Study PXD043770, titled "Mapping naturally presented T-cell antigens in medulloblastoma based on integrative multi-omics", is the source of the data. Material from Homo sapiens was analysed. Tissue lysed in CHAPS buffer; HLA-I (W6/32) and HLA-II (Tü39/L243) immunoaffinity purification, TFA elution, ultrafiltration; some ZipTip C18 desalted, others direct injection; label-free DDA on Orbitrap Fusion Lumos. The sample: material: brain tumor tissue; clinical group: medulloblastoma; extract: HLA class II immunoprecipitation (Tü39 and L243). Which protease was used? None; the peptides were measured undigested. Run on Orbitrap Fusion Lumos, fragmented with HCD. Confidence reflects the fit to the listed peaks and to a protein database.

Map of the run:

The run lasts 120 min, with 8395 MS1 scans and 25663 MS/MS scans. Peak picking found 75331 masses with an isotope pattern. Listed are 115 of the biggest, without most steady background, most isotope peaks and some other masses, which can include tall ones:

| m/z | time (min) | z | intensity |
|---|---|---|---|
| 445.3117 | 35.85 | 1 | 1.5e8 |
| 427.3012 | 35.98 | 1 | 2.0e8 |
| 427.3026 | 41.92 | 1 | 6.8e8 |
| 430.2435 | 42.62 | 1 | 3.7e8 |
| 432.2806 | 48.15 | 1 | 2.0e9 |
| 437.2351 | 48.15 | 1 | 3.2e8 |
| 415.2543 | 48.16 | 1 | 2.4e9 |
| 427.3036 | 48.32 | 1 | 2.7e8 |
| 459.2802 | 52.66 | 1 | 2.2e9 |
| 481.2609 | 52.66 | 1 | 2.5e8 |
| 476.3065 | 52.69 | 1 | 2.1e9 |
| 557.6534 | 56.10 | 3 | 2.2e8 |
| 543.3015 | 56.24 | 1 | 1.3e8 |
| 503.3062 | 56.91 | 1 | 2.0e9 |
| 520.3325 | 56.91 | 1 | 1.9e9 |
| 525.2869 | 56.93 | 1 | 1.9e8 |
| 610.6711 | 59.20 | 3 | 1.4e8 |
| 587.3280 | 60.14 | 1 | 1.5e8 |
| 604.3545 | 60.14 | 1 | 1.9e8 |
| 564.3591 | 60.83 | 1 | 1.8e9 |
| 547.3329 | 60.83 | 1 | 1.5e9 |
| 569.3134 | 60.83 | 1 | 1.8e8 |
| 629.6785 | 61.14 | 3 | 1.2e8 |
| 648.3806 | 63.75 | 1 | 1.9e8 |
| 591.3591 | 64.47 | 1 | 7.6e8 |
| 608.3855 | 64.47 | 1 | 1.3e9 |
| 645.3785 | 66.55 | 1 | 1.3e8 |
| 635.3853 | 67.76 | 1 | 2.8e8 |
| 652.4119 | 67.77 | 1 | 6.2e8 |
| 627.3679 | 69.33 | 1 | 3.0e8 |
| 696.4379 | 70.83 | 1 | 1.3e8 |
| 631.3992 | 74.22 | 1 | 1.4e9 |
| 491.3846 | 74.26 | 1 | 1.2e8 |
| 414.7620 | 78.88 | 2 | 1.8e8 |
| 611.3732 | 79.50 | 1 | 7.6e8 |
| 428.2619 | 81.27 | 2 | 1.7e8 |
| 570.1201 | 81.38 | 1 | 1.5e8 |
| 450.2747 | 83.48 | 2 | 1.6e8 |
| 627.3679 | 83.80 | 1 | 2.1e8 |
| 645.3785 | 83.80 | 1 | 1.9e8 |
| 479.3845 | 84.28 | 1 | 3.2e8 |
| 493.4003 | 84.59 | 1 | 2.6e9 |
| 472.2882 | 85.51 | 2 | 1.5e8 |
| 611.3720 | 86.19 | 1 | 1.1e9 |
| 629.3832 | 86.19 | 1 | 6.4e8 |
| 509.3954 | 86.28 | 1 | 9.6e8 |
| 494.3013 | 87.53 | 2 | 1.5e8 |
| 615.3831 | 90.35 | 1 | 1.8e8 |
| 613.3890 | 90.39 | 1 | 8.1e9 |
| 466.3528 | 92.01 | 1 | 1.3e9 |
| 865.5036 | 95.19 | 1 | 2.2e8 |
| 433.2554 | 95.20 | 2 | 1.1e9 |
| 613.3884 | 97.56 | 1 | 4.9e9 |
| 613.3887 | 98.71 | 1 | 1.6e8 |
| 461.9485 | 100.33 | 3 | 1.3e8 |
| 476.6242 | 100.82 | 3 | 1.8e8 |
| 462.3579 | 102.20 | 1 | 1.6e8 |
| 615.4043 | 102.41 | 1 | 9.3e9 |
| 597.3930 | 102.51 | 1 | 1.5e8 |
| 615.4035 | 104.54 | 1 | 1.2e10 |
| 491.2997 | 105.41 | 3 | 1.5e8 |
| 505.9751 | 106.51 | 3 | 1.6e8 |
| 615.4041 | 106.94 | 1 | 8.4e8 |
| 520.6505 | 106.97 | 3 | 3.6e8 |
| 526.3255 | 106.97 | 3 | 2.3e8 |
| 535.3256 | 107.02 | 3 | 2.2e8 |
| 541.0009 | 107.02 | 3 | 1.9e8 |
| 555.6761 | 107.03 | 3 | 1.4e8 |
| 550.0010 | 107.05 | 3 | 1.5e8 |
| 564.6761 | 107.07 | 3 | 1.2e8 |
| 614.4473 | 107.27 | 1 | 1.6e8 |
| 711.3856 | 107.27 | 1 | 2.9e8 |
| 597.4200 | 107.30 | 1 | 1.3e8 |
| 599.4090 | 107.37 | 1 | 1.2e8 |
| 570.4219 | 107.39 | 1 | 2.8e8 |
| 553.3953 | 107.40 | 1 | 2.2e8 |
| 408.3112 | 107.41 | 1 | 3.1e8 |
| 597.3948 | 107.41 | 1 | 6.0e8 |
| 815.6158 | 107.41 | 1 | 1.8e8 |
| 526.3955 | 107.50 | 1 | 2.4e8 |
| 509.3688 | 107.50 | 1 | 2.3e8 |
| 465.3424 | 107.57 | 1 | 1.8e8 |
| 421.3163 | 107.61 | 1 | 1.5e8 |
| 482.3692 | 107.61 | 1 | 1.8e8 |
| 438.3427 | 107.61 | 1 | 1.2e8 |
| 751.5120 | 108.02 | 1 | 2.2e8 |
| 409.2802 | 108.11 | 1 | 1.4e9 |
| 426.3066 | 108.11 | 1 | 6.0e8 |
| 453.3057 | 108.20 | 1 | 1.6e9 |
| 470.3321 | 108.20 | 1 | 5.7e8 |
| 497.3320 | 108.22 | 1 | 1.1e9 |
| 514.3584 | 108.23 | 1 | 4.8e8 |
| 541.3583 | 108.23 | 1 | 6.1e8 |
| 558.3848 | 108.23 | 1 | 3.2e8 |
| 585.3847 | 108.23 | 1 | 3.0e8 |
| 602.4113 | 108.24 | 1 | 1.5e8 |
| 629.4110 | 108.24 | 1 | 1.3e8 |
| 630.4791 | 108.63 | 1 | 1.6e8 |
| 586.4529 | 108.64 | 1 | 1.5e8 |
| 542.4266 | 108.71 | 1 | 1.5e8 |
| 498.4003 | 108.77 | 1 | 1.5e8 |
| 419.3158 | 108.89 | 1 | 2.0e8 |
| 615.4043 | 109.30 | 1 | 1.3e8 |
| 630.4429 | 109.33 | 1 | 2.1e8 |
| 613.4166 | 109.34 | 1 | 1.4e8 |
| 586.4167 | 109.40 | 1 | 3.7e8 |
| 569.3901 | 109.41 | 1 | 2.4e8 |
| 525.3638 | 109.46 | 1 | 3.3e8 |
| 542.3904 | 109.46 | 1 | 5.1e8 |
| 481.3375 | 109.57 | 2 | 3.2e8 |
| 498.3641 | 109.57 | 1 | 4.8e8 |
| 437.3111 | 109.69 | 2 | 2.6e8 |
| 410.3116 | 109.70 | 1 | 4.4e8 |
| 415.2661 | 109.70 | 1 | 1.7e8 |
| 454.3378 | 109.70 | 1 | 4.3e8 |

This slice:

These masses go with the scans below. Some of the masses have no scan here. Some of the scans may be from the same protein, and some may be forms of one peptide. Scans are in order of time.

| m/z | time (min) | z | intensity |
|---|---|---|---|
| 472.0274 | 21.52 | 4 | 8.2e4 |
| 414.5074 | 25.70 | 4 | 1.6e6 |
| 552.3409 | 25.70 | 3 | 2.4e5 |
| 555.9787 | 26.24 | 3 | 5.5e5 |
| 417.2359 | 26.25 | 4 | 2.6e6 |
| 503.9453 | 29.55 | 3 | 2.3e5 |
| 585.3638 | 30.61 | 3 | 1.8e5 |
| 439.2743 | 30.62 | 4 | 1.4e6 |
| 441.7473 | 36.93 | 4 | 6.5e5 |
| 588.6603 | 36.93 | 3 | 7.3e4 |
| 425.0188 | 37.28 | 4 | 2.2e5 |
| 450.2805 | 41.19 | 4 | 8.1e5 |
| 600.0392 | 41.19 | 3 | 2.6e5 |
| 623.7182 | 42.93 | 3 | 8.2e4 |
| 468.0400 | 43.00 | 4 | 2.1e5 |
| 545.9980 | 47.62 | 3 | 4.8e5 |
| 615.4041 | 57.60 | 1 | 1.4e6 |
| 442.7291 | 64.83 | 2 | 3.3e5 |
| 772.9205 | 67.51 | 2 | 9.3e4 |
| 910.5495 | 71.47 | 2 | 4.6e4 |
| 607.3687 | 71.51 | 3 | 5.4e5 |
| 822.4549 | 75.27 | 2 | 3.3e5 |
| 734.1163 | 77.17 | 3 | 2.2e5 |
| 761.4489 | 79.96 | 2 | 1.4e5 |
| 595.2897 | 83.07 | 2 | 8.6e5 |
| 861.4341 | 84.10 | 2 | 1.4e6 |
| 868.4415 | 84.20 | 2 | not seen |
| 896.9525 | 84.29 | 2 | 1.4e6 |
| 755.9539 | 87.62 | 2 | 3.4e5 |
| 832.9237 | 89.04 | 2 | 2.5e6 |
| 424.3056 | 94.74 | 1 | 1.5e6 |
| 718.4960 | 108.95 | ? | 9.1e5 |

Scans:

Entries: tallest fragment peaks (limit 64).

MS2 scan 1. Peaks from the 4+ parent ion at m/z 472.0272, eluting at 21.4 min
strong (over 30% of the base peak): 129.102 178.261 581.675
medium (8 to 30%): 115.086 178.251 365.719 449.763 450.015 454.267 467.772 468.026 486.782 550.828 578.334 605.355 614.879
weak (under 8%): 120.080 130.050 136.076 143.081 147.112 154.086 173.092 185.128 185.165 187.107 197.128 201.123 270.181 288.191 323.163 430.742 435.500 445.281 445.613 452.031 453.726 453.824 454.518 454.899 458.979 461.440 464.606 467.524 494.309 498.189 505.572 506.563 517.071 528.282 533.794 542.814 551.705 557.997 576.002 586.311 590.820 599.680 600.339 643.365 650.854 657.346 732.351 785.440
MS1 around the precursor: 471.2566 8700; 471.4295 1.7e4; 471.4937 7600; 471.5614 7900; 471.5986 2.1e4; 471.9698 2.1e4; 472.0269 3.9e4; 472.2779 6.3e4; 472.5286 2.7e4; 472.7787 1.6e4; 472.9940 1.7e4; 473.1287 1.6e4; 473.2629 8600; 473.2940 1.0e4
Fragment assignments: a2 at 115.09, b2 at 143.08, y2-NH3 at 201.12, y6++ at 365.72, y15++++ at 454.27, y15++++ 13C at 454.52, parent-H2O++++ at 467.52, parent-NH3++++ at 467.77, parent-NH3++++ 13C at 468.03, y8++ at 486.78, y9++ at 550.83, b10++ at 578.33, y14+++ at 581.68, b5 at 586.31, y15+++ at 605.36, y10++ at 614.88, b6 at 657.35, b7 at 785.44
Plausible peptides:
* AATRWAKKIEARERKA (90%)
Source protein: Large ribosomal subunit protein eL14 (RPL14, P50914)

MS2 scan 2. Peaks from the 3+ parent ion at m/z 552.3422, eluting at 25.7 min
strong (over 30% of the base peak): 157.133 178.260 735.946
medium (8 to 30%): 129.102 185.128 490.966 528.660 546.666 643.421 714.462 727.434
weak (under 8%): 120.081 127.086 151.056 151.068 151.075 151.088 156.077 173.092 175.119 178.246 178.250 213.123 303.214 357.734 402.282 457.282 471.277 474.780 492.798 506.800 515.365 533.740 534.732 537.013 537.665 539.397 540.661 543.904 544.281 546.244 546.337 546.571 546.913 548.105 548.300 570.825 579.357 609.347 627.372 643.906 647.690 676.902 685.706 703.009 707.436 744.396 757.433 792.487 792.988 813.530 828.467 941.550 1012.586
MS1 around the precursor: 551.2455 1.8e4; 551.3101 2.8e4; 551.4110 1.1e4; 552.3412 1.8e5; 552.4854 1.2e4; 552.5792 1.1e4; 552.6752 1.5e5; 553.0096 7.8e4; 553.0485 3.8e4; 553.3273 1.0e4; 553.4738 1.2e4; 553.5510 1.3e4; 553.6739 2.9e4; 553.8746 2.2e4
Fragment assignments: a2 at 157.13, y1 at 175.12, b2 at 185.13, y2 at 303.21, y6++ at 357.73, y3 at 402.28, b9++ at 471.28, y13+++ at 490.97, y9-NH3++ at 492.80, b10++ at 506.80, y4 at 515.37, y14+++ at 528.66, parent-H2O+++ at 546.34, parent-NH3+++ at 546.67, b11++ at 570.83, y10++ at 579.36, b12++ at 627.37, y5 at 643.42, b13++ at 676.90, y12++ at 707.44, y6 at 714.46, y13-NH3++ at 727.43, y13++ at 735.95, y14++ at 792.49, y14++ 13C at 792.99, y7 at 813.53, b9 at 941.55, b10 at 1012.59
Plausible peptides:
* AIGQKRSTVAQLVKR (99%)
Source protein: ATP synthase F(1) complex subunit alpha, mitochondrial (ATP5F1A, P25705)

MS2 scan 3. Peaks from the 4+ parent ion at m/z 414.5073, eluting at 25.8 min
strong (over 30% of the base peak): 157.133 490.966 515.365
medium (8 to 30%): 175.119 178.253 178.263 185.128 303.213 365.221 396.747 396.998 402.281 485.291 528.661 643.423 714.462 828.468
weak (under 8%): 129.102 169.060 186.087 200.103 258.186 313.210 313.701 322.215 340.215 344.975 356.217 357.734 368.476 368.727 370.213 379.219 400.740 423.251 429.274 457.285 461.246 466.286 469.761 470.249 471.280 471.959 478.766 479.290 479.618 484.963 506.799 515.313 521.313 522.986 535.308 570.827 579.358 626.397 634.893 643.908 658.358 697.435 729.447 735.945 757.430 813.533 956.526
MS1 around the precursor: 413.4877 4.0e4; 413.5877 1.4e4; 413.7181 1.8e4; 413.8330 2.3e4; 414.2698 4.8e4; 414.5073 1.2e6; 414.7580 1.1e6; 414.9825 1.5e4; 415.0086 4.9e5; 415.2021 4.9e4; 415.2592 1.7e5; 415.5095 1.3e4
The same neutral mass as scan 2, at another charge and at about the same time. Recurring here: that scan's y5, y6, y6++, y7, y10++, y13++, y13+++ and y14+++.
Fragment assignments: a2 at 157.13, y1 at 175.12, b2 at 185.13, internal GQ at 186.09, internal AQ at 200.10, y4++ at 258.19, y2 at 303.21, y5-NH3++ at 313.70, y5++ at 322.22, y6++ at 357.73, y13++++ at 368.48, y13++++ 13C at 368.73, y14++++ at 396.75, y14++++ 13C at 397.00, y3 at 402.28, y11+++ at 429.27, b9++ at 471.28, y12+++ at 471.96, y13+++ at 490.97, b10++ at 506.80, y4 at 515.37, y14+++ at 528.66, b11++ at 570.83, y10++ at 579.36, y5-NH3 at 626.40, y11-NH3++ at 634.89, y5 at 643.42, y6-NH3 at 697.44, y6 at 714.46, y13++ at 735.95, y7 at 813.53
Plausible peptides:
* AIGQKRSTVAQLVKR (99%)
Source protein: ATP synthase F(1) complex subunit alpha, mitochondrial (ATP5F1A, P25705)

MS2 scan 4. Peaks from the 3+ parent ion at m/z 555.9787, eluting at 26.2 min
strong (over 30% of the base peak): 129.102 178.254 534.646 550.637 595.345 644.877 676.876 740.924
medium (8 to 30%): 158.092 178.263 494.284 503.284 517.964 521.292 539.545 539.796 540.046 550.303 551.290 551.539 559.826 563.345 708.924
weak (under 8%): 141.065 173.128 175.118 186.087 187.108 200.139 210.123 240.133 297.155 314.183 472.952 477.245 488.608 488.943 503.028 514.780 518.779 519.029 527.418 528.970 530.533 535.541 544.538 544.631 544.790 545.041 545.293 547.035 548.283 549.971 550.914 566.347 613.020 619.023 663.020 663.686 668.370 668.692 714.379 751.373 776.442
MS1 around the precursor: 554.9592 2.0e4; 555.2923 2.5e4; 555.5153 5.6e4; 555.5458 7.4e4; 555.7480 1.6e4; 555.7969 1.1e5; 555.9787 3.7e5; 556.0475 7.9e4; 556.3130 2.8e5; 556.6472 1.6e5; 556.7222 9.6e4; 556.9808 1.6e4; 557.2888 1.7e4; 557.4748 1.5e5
Fragment assignments: a2 at 158.09, y1 at 175.12, b2 at 186.09, b3-NH3 at 297.16, b3 at 314.18, b4 at 477.25, y9-H2O++ at 494.28, y9++ at 503.28, y14+++ at 517.96, parent-CH4SO+++ at 534.65, b5 at 548.28, parent-H2O+++ at 549.97, parent-NH3+++ at 550.30, parent-NH3+++ 13C at 550.64, y10++ at 559.83, y11-CH4SO++ at 563.35, y11++ at 595.35, y12-CH4SO++ at 644.88, y12-NH3++ at 668.37, y12++ at 676.88, y13-CH4SO++ at 708.92, y13++ at 740.92, y14++ at 776.44
Plausible peptides:
* NAKYAISM(+15.99)ARKIGAR (99%)
Source protein: Plastin-2 (LCP1, P13796)

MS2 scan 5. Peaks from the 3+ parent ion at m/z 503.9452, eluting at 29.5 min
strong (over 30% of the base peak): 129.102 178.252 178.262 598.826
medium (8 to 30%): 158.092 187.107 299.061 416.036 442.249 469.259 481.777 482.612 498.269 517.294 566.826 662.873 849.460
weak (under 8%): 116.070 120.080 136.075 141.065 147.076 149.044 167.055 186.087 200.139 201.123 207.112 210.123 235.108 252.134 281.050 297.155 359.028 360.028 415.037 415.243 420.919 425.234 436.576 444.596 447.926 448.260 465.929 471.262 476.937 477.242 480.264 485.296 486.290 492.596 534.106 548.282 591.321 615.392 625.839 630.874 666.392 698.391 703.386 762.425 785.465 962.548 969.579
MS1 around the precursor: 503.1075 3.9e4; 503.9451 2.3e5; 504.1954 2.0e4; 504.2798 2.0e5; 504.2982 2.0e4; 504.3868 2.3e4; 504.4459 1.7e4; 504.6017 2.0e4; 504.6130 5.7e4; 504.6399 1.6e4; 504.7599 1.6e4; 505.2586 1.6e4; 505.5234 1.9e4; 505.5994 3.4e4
Against scan 4, this peptide measures about 156.10 Da lighter. Shared peaks include that scan's b2, b4 and b5. Moved by the same mass, divided by the ion's charge: that scan's y9++ to 425.23 (y8++ here), y10++ to 481.78 (y9++ here), y11++ to 517.29 (y10++ here), y12++ to 598.83 (y11++ here), y13++ to 662.87 (y12++ here).
Fragment assignments: Y immonium at 136.08, y2 at 147.08, a2 at 158.09, b2 at 186.09, b3-NH3 at 297.16, y8++ at 425.23, y12+++ at 442.25, y13+++ at 465.93, b4 at 477.24, y9++ at 481.78, parent-CH4SO+++ at 482.61, y10-CH4SO++ at 485.30, parent-NH3+++ at 498.27, y10++ at 517.29, b5 at 548.28, y11-CH4SO++ at 566.83, y11++ at 598.83, y6 at 615.39, b11++ at 625.84, y12-CH4SO++ at 630.87, y12++ at 662.87, y13-CH4SO++ at 666.39, y13++ at 698.39, y7 at 762.43, y8-CH4SO at 785.47, y8 at 849.46, y9 at 962.55, y10-CH4SO at 969.58
Plausible peptides:
* NAKYAISM(+15.99)ARKIGA (99%)
Source protein: Plastin-2 (LCP1, P13796)

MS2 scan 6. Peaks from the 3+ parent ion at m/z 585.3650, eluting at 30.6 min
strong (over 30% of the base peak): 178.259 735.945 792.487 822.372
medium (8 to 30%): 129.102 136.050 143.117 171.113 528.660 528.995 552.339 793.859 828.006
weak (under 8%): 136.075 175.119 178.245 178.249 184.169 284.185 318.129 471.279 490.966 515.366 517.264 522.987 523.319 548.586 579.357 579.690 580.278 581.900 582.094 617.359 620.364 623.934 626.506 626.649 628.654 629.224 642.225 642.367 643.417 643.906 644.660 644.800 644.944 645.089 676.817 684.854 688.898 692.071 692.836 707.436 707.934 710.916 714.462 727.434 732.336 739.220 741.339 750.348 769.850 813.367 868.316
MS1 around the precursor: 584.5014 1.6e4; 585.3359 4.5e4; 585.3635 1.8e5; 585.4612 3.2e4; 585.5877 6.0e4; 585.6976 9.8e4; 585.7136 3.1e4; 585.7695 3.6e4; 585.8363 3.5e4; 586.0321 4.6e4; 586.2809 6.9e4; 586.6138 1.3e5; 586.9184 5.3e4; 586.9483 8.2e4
Against scan 2, this peptide measures about 99.07 Da heavier. The peaks in common include scan 2's y5, y6, y10++, y12++, y13++, y13+++, y14++ and y14+++. Shifted by that mass, divided by the ion's charge: that scan's b11++ to 620.36 (b12++ here).
Fragment assignments: a2 at 143.12, b2 at 171.11, y1 at 175.12, b9++ at 471.28, y13+++ at 490.97, y4 at 515.37, y14+++ at 528.66, y14+++ 13C at 529.00, y15+++ at 552.34, y10++ at 579.36, parent-NH3+++ at 579.69, b12++ at 620.36, y5 at 643.42, y12++ at 707.44, y12++ 13C at 707.93, y6 at 714.46, y13-NH3++ at 727.43, y13++ at 735.95, y14++ at 792.49, y15++ at 828.01
Plausible peptides:
* VAIGQKRSTVAQLVKR (99%)
Source protein: ATP synthase F(1) complex subunit alpha, mitochondrial (ATP5F1A, P25705)

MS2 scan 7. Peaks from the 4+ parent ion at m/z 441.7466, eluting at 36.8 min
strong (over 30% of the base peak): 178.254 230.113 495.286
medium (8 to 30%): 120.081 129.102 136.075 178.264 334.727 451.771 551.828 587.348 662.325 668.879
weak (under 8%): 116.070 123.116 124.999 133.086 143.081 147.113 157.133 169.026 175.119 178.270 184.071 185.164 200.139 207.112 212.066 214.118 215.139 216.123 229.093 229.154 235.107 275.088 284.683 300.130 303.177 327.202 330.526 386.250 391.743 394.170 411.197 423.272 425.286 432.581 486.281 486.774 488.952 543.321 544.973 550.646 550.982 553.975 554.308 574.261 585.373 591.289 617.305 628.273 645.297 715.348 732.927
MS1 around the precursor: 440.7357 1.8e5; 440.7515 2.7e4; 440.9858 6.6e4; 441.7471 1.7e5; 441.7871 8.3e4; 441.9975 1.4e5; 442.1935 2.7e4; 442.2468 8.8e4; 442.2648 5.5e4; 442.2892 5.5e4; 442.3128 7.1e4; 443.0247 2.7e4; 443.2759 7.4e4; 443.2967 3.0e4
Fragment assignments: Y immonium at 136.08, y1 at 175.12, internal AK at 200.14, internal YA-CO at 207.11, b2-NH3 at 212.07, b2 at 229.09, internal YA at 235.11, b3 at 300.13, y3 at 303.18, y9+++ at 330.53, y7++ at 386.25, b4-NH3 at 411.20, y8++ at 451.77, y9-H2O++ at 486.28, y9-NH3++ at 486.77, y13+++ at 488.95, y9++ at 495.29, y10-NH3++ at 543.32, y15+++ at 550.65, y15+++ 13C at 550.98, y10++ at 551.83, b5-NH3 at 574.26, y11++ at 587.35, b5 at 591.29, b6-NH3 at 645.30, b6 at 662.33, y12++ at 668.88, y13++ at 732.93
Plausible peptides:
* NNAKYAISMARKIGAR (99%)
Source protein: Plastin-2 (LCP1, P13796)

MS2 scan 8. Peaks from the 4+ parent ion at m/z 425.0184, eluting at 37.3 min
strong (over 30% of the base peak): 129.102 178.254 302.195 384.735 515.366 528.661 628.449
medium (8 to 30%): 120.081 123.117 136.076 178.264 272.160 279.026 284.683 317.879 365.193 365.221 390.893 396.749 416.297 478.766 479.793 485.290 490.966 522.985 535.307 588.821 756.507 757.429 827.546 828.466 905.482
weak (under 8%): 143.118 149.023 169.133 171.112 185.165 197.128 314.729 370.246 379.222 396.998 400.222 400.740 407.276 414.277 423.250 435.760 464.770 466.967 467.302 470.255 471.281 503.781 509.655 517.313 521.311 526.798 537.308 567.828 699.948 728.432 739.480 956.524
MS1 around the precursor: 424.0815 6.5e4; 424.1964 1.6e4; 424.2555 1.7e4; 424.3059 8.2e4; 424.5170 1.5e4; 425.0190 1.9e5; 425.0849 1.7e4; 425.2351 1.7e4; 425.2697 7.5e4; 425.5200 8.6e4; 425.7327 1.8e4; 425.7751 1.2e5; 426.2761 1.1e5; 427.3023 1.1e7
Fragment assignments: a2 at 143.12, b2 at 171.11, internal TVA at 272.16, y5++ at 314.73, y6-NH3++ at 370.25, y14++++ at 396.75, y14++++ 13C at 397.00, y7++ at 414.28, y3 at 416.30, b8++ at 435.76, y12+++ at 466.97, y12+++ 13C at 467.30, b9++ at 471.28, y13+++ at 509.66, y4 at 515.37, b10-NH3++ at 526.80, y14+++ at 528.66, b10++ at 535.31, y5 at 628.45, y12++ at 699.95, y6-NH3 at 739.48, y6 at 756.51, y7 at 827.55
Plausible peptides:
* IGQKRSTVAQLVKRL (99%)
Source protein: ATP synthase F(1) complex subunit alpha, mitochondrial (ATP5F1A, P25705)

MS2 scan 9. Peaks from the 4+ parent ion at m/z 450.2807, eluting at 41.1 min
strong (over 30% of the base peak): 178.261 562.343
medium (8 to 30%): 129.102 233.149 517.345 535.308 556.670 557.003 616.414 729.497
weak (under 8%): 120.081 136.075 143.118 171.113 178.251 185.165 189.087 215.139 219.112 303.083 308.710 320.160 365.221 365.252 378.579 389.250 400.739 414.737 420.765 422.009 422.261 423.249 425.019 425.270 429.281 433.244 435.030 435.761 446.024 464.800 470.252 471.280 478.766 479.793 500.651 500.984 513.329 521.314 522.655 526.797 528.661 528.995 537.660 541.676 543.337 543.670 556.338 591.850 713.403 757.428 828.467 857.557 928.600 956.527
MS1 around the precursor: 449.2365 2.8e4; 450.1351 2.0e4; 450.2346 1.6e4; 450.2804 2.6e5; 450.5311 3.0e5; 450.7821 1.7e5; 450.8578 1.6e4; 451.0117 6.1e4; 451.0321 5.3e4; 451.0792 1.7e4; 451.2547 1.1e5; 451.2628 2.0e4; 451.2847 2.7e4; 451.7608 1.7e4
Relative to scan 8, this peptide measures about 101.05 Da heavier. Shared peaks include scan 8's b2, b8++, b9++ and b10++. Shifted by that mass, divided by the ion's charge: scan 8's y3 to 517.35 (y4 here), y4 to 616.41 (y5 here), y5 to 729.50 (y6 here), y5++ to 365.25 (y6++ here), y6 to 857.56 (y7 here).
Fragment assignments: a2 at 143.12, b2 at 171.11, internal ST at 189.09, y2-H2O at 215.14, y2 at 233.15, y5++ at 308.71, y6++ at 365.25, y3 at 389.25, y7-NH3++ at 420.77, y15++++ at 422.01, y15++++ 13C at 422.26, y7++ at 429.28, b8++ at 435.76, parent-NH3++++ at 446.02, y8++ at 464.80, b9++ at 471.28, y13+++ at 500.65, y13+++ 13C at 500.98, y4 at 517.35, b14+++ at 522.66, b10-NH3++ at 526.80, b10++ at 535.31, y14+++ at 543.34, y14+++ 13C at 543.67, y15+++ at 562.34, b11++ at 591.85, y5 at 616.41, y6 at 729.50, y7 at 857.56, y8 at 928.60
Plausible peptides:
* IGQKRSTVAQLVKRLT (99%)
Source protein: ATP synthase F(1) complex subunit alpha, mitochondrial (ATP5F1A, P25705)

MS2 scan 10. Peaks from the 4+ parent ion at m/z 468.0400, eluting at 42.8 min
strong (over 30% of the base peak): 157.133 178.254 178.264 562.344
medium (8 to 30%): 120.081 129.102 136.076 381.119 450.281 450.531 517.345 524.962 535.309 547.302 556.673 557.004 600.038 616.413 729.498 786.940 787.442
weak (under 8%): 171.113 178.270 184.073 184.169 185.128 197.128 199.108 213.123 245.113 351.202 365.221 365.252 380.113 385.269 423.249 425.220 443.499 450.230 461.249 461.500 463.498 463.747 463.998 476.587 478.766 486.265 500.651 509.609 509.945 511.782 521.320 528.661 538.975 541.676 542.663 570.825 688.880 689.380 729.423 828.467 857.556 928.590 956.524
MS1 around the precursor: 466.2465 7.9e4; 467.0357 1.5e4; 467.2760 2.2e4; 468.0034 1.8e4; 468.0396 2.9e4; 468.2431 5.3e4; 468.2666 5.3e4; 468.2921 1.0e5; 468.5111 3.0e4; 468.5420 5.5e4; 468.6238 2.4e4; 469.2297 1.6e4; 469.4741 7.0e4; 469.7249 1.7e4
Against scan 9, the neutral mass is about 71.04 Da heavier. The peaks in common include scan 9's y4, y5, y6, y6++, y7, y8, y13+++ and y15+++. Shifted by that mass, divided by the ion's charge: scan 9's b10++ to 570.83 (b11++ here).
Fragment assignments: a2 at 157.13, b2 at 185.13, y6++ at 365.25, y16++++ at 450.28, y16++++ 13C at 450.53, y13+++ at 500.65, y4 at 517.35, y15+++ at 562.34, b11++ at 570.83, y16+++ at 600.04, y5 at 616.41, y6 at 729.50, y7 at 857.56, y8 at 928.59
Plausible peptides:
* AIGQKRSTVAQLVKRLT (99%)
Source protein: ATP synthase F(1) complex subunit alpha, mitochondrial (ATP5F1A, P25705)

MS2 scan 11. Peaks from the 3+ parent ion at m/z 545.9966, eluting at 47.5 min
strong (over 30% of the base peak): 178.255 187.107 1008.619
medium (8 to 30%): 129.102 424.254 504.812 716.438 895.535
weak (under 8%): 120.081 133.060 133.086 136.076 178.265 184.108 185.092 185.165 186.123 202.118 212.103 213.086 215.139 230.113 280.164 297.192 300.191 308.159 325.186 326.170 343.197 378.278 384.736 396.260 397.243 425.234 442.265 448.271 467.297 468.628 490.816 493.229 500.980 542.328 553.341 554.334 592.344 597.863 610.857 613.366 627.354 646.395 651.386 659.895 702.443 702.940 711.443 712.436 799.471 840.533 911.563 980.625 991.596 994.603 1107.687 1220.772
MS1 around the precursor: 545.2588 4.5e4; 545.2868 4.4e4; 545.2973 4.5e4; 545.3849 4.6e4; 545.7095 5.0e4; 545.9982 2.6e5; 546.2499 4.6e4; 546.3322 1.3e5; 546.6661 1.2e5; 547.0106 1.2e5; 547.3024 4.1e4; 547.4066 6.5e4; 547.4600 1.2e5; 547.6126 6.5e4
Fragment assignments: y2 at 187.11, a2 at 202.12, b2-H2O at 212.10, b2-NH3 at 213.09, internal TL at 215.14, b2 at 230.11, internal PAK at 297.19, y3 at 300.19, b3-H2O at 325.19, b3-NH3 at 326.17, b3 at 343.20, internal VPAK at 396.26, b4-H2O at 424.25, b4-NH3 at 425.23, b4 at 442.27, internal PAKVA at 467.30, y10-H2O++ at 504.81, b11-H2O++ at 553.34, b6-H2O at 592.34, y12++ at 597.86, b12-NH3++ at 610.86, b13-H2O++ at 659.90, b14-H2O++ at 716.44, y8 at 799.47, y10-H2O at 1008.62
Plausible peptides:
* QTLVPAKVASKNVIPA (90%)
Source protein: Prosaposin (PSAP, P07602)

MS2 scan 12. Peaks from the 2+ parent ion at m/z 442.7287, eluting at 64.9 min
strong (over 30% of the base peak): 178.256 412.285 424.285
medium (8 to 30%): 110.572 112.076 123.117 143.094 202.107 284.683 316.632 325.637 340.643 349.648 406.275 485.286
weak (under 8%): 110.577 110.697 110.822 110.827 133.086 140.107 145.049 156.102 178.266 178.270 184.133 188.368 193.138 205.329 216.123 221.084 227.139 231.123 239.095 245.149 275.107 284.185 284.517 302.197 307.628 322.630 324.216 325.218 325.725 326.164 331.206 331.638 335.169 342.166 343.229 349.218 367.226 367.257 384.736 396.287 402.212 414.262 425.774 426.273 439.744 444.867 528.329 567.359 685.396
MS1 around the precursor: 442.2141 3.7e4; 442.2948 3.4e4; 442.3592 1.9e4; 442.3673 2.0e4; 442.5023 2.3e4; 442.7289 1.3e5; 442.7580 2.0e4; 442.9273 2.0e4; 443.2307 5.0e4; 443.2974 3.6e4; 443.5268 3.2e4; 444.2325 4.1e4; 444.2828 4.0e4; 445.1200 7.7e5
Fragment assignments: -
Plausible peptides: not identified

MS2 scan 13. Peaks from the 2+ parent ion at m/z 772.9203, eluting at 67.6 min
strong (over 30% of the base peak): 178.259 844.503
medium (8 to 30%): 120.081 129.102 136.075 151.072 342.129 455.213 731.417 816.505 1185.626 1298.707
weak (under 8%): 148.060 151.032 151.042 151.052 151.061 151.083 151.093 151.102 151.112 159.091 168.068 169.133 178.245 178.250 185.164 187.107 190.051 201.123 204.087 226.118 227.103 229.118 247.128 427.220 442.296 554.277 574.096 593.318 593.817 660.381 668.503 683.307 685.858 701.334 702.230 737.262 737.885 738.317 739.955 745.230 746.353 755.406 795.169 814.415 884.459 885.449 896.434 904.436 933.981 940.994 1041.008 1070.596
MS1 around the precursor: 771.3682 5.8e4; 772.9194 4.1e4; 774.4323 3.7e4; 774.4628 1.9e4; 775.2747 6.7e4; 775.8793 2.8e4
Fragment assignments: Y immonium at 136.08, y1 at 148.06, y2-H2O at 229.12, y2 at 247.13, internal PED at 342.13, internal LPED at 455.21, internal PEDLV at 554.28, b11++ at 593.32, b11++ 13C at 593.82, b6 at 660.38, y6 at 701.33, b7 at 731.42, y7 at 814.42, a8 at 816.51, b8 at 844.50, y8 at 885.45, b10 at 1070.60, b11 at 1185.63, b12 at 1298.71
Plausible peptides:
* IGARVYALPEDLVE (99%)
Source protein: Plastin-2 (LCP1, P13796) (or a close relative)

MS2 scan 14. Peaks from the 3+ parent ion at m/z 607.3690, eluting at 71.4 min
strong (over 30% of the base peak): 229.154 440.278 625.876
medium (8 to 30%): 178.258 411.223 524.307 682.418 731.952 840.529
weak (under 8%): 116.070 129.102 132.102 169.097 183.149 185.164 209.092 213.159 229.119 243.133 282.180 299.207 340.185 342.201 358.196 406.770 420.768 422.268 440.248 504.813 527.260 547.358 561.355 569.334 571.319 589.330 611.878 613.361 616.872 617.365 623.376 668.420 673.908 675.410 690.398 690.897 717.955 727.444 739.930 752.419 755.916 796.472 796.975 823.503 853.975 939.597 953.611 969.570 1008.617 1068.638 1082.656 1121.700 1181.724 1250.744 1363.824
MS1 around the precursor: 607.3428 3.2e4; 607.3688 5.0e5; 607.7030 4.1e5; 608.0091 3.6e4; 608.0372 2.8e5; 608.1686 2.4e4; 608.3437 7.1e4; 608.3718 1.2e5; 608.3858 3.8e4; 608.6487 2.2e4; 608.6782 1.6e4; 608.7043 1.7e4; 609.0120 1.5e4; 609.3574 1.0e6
Fragment assignments: y1 at 132.10, internal PA at 169.10, internal VI-CO at 185.16, internal VI at 213.16, internal VE at 229.12, y2 at 229.15, internal LE at 243.13, b3-NH3 at 282.18, b3 at 299.21, y3-H2O at 340.19, internal ELV at 342.20, y3 at 358.20, internal PALE at 411.22, b8++ at 420.77, b10++ at 504.81, internal PALEL at 524.31, b11++ at 561.36, b12-H2O++ at 616.87, b12-NH3++ at 617.37, internal PALELV at 623.38, b12++ at 625.88, b13-NH3++ at 673.91, b13++ at 682.42, b7 at 727.44, b14++ at 731.95, b15++ at 796.47, b15++ 13C at 796.98, b8-NH3 at 823.50, b8 at 840.53, b10 at 1008.62, b11 at 1121.70, b12 at 1250.74, b13 at 1363.82
Plausible peptides:
* KVASKNVIPALELVEPI (99%)
Source protein: Prosaposin (PSAP, P07602)

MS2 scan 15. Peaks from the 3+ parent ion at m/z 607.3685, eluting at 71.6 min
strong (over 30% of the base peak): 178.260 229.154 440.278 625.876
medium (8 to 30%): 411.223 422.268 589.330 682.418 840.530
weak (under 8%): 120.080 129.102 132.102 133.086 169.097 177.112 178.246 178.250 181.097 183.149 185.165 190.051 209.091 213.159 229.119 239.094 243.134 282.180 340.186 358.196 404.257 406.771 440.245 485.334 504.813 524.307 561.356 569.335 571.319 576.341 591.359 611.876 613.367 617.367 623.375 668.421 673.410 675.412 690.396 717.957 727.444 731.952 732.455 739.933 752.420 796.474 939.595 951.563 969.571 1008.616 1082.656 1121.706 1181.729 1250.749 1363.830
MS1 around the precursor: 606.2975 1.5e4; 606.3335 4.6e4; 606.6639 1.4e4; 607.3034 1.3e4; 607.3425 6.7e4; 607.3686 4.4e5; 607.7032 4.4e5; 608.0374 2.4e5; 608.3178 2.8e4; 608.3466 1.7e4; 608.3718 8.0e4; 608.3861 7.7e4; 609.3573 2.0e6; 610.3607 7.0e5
The same precursor as scan 14 and at about the same time. Shared peaks include that scan's b12++, b13, b13++, b14++, b15++, y1, y2 and y3.
Fragment assignments: y1 at 132.10, internal PA at 169.10, internal VI-CO at 185.17, internal VI at 213.16, internal VE at 229.12, y2 at 229.15, internal LE at 243.13, b3-NH3 at 282.18, y3-H2O at 340.19, y3 at 358.20, internal PALE at 411.22, b10++ at 504.81, internal PALEL at 524.31, b11++ at 561.36, b12-NH3++ at 617.37, internal PALELV at 623.38, b12++ at 625.88, b13-H2O++ at 673.41, b13++ at 682.42, b7 at 727.44, b14++ at 731.95, b14++ 13C at 732.46, b15++ at 796.47, b8 at 840.53, b10 at 1008.62, b11 at 1121.71, b12 at 1250.75, b13 at 1363.83
Plausible peptides:
* KVASKNVIPALELVEPI (99%)
Source protein: Prosaposin (PSAP, P07602)

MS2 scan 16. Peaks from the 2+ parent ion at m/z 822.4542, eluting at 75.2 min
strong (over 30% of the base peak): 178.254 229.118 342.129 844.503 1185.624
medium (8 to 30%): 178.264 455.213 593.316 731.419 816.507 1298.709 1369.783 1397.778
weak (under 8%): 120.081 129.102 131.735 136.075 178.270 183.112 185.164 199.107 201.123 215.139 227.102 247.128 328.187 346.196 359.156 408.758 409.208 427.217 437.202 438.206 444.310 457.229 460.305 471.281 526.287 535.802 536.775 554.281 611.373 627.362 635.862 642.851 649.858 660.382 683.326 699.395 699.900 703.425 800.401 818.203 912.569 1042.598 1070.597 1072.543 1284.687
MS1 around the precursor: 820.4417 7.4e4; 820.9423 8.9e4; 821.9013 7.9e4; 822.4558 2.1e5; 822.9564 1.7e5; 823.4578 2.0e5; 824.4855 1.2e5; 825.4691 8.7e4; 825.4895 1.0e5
Relative to scan 13, this peptide measures about 99.07 Da heavier. Shared peaks include scan 13's b6, b7, b8, b10, b11, b11++ and b12. Shifted by that mass: that scan's y1 to 247.13 (y2 here), y2 to 346.20 (y3 here), y6 to 800.40 (y7 here).
Fragment assignments: Y immonium at 136.08, internal PE-CO at 199.11, internal PE at 227.10, y2-H2O at 229.12, y2 at 247.13, y3-H2O at 328.19, internal PED at 342.13, y3 at 346.20, internal LPED at 455.21, internal EDLV at 457.23, b9++ at 471.28, b10++ at 535.80, internal PEDLV at 554.28, b11++ at 593.32, b12++ at 649.86, b6 at 660.38, internal PEDLVE at 683.33, b13++ at 699.40, b13++ 13C at 699.90, a7 at 703.43, b7 at 731.42, y7 at 800.40, a8 at 816.51, b8 at 844.50, a10 at 1042.60, b10 at 1070.60, b11 at 1185.62, b12 at 1298.71, a13 at 1369.78, b13 at 1397.78
Plausible peptides:
* IGARVYALPEDLVEV (99%)
Source protein: Plastin-2 (LCP1, P13796) (or a close relative)

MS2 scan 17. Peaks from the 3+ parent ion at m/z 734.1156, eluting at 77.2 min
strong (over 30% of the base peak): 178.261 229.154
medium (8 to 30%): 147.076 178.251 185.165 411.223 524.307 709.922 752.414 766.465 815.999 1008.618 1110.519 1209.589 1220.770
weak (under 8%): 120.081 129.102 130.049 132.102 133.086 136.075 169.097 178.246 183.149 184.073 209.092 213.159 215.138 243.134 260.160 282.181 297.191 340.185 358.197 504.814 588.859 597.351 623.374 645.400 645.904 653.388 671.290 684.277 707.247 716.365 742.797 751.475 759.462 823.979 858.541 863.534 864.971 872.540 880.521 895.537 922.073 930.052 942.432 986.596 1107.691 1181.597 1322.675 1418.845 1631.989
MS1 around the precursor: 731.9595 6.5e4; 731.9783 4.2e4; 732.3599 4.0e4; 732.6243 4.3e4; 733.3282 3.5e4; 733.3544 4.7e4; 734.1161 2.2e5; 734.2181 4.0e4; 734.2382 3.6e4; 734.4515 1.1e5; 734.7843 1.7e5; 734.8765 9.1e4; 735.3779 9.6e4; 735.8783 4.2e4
Relative to scan 14, the neutral mass is about 380.24 Da heavier. The peaks in common include that scan's y1, y2 and y3. Shifted by that mass, divided by the ion's charge: that scan's b7 to 1107.69 (b11 here), b8 to 1220.77 (b12 here), b11++ to 751.48 (b15++ here), b12++ to 816.00 (b16++ here), b13++ to 872.54 (b17++ here).
Fragment assignments: y1 at 132.10, a2 at 185.17, b2 at 213.16, y2 at 229.15, internal IPA at 282.18, internal PAK at 297.19, y3-H2O at 340.19, y3 at 358.20, internal PALE at 411.22, b10++ at 504.81, internal PALEL at 524.31, internal PALELV at 623.37, b15++ at 751.48, b16++ at 816.00, b17-H2O++ at 863.53, b17++ at 872.54, b18++ at 922.07, b19++ at 986.60, b10 at 1008.62, b11 at 1107.69, b12 at 1220.77
Plausible peptides:
* LVPAKVASKNVIPALELVEPI (98%)
Source protein: Prosaposin (PSAP, P07602)

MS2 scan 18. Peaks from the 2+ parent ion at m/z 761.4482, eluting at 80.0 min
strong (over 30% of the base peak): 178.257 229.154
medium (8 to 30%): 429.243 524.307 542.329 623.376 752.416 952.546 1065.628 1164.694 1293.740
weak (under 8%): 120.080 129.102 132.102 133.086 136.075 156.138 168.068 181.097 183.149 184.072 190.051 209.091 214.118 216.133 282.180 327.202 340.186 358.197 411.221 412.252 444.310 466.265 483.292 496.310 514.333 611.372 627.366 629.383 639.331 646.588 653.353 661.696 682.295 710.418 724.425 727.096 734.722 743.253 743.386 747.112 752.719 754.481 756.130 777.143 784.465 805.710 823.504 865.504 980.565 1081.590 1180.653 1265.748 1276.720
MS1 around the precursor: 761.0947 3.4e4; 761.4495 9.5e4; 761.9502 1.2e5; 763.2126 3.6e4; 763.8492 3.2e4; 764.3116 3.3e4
Compared with scan 15, the neutral mass is about 298.20 Da lighter. Shared peaks include that scan's y1, y2 and y3. Shifted by that mass, divided by the ion's charge: that scan's b7 to 429.24 (b4 here), b8 to 542.33 (b5 here), b10 to 710.42 (b7 here), b11 to 823.50 (b8 here), b11++ to 412.25 (b8++ here).
Fragment assignments: y1 at 132.10, internal NV at 214.12, b2 at 216.13, y2 at 229.15, internal IPA at 282.18, internal NVI at 327.20, y3-H2O at 340.19, y3 at 358.20, internal PALE at 411.22, b8++ at 412.25, b4 at 429.24, a5 at 514.33, b10-H2O++ at 524.31, b5 at 542.33, internal PALELV at 623.38, b7 at 710.42, b8 at 823.50, y8-H2O at 865.50, b9 at 952.55, y9 at 980.57, b10 at 1065.63, b11 at 1164.69, a12 at 1265.75, b12-NH3 at 1276.72, b12 at 1293.74
Plausible peptides:
* SKNVIPALELVEPI (99%)
Source protein: Prosaposin (PSAP, P07602)

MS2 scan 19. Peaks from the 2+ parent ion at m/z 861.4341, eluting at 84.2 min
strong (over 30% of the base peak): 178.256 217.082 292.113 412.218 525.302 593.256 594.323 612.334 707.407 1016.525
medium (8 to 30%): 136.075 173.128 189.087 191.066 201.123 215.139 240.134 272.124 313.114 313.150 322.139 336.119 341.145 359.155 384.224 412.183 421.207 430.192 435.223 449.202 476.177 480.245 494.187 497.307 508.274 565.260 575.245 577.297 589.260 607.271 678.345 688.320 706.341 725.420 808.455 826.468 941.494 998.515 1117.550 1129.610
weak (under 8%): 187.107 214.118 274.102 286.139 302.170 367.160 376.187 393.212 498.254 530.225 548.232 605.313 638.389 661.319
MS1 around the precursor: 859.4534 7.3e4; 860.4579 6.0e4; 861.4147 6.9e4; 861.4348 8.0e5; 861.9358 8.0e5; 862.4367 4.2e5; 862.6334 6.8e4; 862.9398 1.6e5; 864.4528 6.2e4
Fragment assignments: Y immonium at 136.08, y2 at 191.07, b3 at 272.12, y3-H2O at 274.10, y3 at 292.11, internal SIT at 302.17, internal PTN at 313.15, internal SAY at 322.14, b4-H2O at 341.15, b4 at 359.16, b5-H2O at 412.18, internal PTNV at 412.22, internal VSAY at 421.21, b5 at 430.19, internal SAYI at 435.22, internal PTNVI at 525.30, a6 at 565.26, b6-H2O at 575.25, b6 at 593.26, y6 at 605.31, internal PTNVIS at 612.33, a7 at 678.35, b7 at 706.34, y10-H2O at 998.52, y10 at 1016.53, b11 at 1117.55, y11 at 1129.61
Plausible peptides:
* GDVSAYIPTNVISITDG (99%)
Source protein: ATP synthase F(1) complex subunit alpha, mitochondrial (ATP5F1A, P25705)

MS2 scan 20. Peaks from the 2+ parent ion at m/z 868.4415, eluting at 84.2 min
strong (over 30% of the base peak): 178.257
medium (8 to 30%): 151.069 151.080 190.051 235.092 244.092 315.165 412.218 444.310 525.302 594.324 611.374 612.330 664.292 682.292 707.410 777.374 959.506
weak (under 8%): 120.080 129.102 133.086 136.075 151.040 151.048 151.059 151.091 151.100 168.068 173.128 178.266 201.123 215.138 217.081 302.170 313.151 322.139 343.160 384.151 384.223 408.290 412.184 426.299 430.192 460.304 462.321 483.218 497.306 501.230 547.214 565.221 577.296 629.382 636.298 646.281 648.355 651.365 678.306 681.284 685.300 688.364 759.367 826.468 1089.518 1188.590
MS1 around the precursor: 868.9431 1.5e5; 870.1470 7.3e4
Fragment assignments: Y immonium at 136.08, y2-H2O at 217.08, y2 at 235.09, b3 at 244.09, internal SIT at 302.17, internal PTN at 313.15, a4 at 315.17, internal SAY at 322.14, b4 at 343.16, b5-H2O at 412.18, internal PTNV at 412.22, b5 at 430.19, b6-H2O at 483.22, b6 at 501.23, internal PTNVI at 525.30, internal PTNVIS at 612.33, a7 at 636.30, b7-H2O at 646.28, b7 at 664.29, b8-H2O at 759.37, b8 at 777.37, y9 at 959.51, b11 at 1089.52, b12 at 1188.59
Plausible peptides:
* AGDVSAYIPTNVISITD (99%)
Source protein: ATP synthase F(1) complex subunit alpha, mitochondrial (ATP5F1A, P25705)

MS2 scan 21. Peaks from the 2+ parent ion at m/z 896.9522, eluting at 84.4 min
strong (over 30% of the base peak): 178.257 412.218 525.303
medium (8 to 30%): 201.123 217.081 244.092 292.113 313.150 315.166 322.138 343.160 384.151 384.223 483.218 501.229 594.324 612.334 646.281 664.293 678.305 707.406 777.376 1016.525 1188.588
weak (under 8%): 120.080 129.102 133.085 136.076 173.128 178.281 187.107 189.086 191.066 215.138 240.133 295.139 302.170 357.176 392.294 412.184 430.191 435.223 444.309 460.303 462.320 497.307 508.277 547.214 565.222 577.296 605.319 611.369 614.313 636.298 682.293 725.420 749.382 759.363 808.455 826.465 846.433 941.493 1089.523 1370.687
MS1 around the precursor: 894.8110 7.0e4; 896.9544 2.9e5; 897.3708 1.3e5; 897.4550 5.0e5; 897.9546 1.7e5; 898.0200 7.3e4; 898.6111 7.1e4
Against scan 20, this peptide measures about 57.02 Da heavier. The peaks in common include scan 20's b3, b4, b5, b6, b7, b8, b11 and b12. Moved by the same mass: that scan's y2 to 292.11 (y3 here), y9 to 1016.53 (y10 here).
Fragment assignments: Y immonium at 136.08, y2 at 191.07, b3 at 244.09, y3 at 292.11, internal PTN-H2O at 295.14, internal SIT at 302.17, internal PTN at 313.15, a4 at 315.17, internal SAY at 322.14, b4 at 343.16, b5-H2O at 412.18, internal PTNV at 412.22, b5 at 430.19, internal SAYI at 435.22, b6-H2O at 483.22, b6 at 501.23, internal PTNVI at 525.30, y6 at 605.32, internal PTNVIS at 612.33, a7 at 636.30, b7-H2O at 646.28, b7 at 664.29, a8 at 749.38, b8-H2O at 759.36, b8 at 777.38, y10 at 1016.53, b11 at 1089.52, b12 at 1188.59, b14-H2O at 1370.69
Plausible peptides:
* AGDVSAYIPTNVISITDG (99%)
Source protein: ATP synthase F(1) complex subunit alpha, mitochondrial (ATP5F1A, P25705)

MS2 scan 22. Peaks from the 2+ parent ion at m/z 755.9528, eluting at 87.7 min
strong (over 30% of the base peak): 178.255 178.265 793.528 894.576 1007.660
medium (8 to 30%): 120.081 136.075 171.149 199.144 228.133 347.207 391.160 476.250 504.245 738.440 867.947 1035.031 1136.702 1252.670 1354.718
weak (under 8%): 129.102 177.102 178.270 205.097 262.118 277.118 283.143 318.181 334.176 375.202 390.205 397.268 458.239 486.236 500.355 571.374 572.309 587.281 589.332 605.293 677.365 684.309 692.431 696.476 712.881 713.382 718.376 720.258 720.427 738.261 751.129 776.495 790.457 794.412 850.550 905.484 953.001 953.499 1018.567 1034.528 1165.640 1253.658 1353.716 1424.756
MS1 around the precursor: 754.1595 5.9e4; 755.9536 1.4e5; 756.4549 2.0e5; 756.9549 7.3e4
Fragment assignments: F immonium at 120.08, b3 at 228.13, internal GGF at 262.12, a4 at 347.21, b4 at 375.20, internal FEI at 390.21, internal GGFE at 391.16, y7++ at 397.27, a5 at 476.25, b5-H2O at 486.24, y4 at 500.36, b5 at 504.25, y6 at 696.48, b7 at 718.38, y7-NH3 at 776.50, y7 at 793.53, y8 at 894.58, y9 at 1007.66, y10 at 1136.70
Plausible peptides:
* LGGFEITPPVVLRL (99%)
Source protein: Nucleophosmin (NPM1, P06748)

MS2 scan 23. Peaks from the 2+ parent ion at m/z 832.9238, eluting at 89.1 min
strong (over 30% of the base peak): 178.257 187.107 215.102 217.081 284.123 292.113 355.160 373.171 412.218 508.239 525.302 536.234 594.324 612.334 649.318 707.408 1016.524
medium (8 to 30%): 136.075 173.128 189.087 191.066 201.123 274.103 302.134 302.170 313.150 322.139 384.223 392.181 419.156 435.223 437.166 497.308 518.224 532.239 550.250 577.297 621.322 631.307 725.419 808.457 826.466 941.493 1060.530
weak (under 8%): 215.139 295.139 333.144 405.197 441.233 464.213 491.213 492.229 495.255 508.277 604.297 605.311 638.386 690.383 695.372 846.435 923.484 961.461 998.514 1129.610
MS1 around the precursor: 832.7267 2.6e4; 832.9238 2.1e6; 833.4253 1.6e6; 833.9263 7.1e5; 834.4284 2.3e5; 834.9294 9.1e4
Against scan 19, the neutral mass is about 57.02 Da lighter. The peaks in common include that scan's y2, y3, y6, y10 and y11. Shifted by that mass: that scan's b3 to 215.10 (b2 here), b4 to 302.13 (b3 here), b5 to 373.17 (b4 here), b6 to 536.23 (b5 here), b7 to 649.32 (b6 here).
Fragment assignments: Y immonium at 136.08, internal IS-CO at 173.13, a2 at 187.11, internal TD-CO at 189.09, y2 at 191.07, internal IS at 201.12, b2 at 215.10, internal IT at 215.14, internal TD at 217.08, y3-H2O at 274.10, b3-H2O at 284.12, y3 at 292.11, internal PTN-H2O at 295.14, b3 at 302.13, internal SIT at 302.17, internal PTN at 313.15, internal SAY at 322.14, b4-H2O at 355.16, b4 at 373.17, y4 at 405.20, internal PTNV at 412.22, internal SAYI at 435.22, y5 at 492.23, a5 at 508.24, b5-H2O at 518.22, internal PTNVI at 525.30, b5 at 536.23, y6 at 605.31, internal PTNVIS at 612.33, a6 at 621.32, b6-H2O at 631.31, b6 at 649.32, b9 at 961.46, y10-H2O at 998.51, y10 at 1016.52, b10 at 1060.53, y11 at 1129.61
Plausible peptides:
* DVSAYIPTNVISITDG (99%)
Source protein: ATP synthase F(1) complex subunit alpha, mitochondrial (ATP5F1A, P25705)

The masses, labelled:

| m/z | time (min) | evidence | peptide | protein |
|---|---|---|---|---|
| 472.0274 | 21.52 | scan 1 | AATRWAKKIEARERKA | RPL14 |
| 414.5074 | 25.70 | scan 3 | AIGQKRSTVAQLVKR | ATP5F1A |
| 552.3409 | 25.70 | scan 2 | AIGQKRSTVAQLVKR | ATP5F1A |
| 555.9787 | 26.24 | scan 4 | NAKYAISM(+15.99)ARKIGAR | LCP1 |
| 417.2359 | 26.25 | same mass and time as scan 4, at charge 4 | NAKYAISM(+15.99)ARKIGAR | LCP1 |
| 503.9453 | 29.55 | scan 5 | NAKYAISM(+15.99)ARKIGA | LCP1 |
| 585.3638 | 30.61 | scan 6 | VAIGQKRSTVAQLVKR | ATP5F1A |
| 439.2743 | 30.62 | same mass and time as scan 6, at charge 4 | VAIGQKRSTVAQLVKR | ATP5F1A |
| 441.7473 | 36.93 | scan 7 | NNAKYAISMARKIGAR | LCP1 |
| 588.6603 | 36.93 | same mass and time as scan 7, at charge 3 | NNAKYAISMARKIGAR | LCP1 |
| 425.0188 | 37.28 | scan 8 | IGQKRSTVAQLVKRL | ATP5F1A |
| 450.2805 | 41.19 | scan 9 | IGQKRSTVAQLVKRLT | ATP5F1A |
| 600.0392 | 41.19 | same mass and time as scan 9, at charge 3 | IGQKRSTVAQLVKRLT | ATP5F1A |
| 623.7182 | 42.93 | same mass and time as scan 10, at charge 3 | AIGQKRSTVAQLVKRLT | ATP5F1A |
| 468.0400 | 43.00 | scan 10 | AIGQKRSTVAQLVKRLT | ATP5F1A |
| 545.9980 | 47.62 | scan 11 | QTLVPAKVASKNVIPA | PSAP |
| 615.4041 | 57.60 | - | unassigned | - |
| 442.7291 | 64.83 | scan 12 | unassigned | - |
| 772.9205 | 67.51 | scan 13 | IGARVYALPEDLVE | LCP1 (or a close relative) |
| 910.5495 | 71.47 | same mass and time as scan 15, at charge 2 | KVASKNVIPALELVEPI | PSAP |
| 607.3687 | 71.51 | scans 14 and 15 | KVASKNVIPALELVEPI | PSAP |
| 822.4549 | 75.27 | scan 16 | IGARVYALPEDLVEV | LCP1 (or a close relative) |
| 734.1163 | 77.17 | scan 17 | LVPAKVASKNVIPALELVEPI | PSAP |
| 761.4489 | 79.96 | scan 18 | SKNVIPALELVEPI | PSAP |
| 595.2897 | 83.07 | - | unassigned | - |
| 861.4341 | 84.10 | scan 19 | GDVSAYIPTNVISITDG | ATP5F1A |
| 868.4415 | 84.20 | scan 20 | AGDVSAYIPTNVISITD | ATP5F1A |
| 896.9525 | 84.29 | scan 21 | AGDVSAYIPTNVISITDG | ATP5F1A |
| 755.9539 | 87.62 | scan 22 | LGGFEITPPVVLRL | NPM1 |
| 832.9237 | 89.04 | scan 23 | DVSAYIPTNVISITDG | ATP5F1A |
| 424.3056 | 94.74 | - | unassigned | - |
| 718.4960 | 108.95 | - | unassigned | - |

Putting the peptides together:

- Scans 2, 3, 6, 8, 9, 10, 19, 20, 21 and 23: 9 peptides of ATP synthase F(1) complex subunit alpha, mitochondrial (ATP5F1A, P25705). These scans cover residues 247-264 and 374-391 of its 553 residues.
- Scans 4, 5, 7, 13 and 16: 5 peptides of Plastin-2 (LCP1, P13796). These scans cover residues 581-607 of its 627 residues. 2 of the peptides could also come from a close relative.
- Scans 11, 14, 15, 17 and 18: 4 peptides of Prosaposin (PSAP, P07602). These scans cover residues 280-302 of its 524 residues.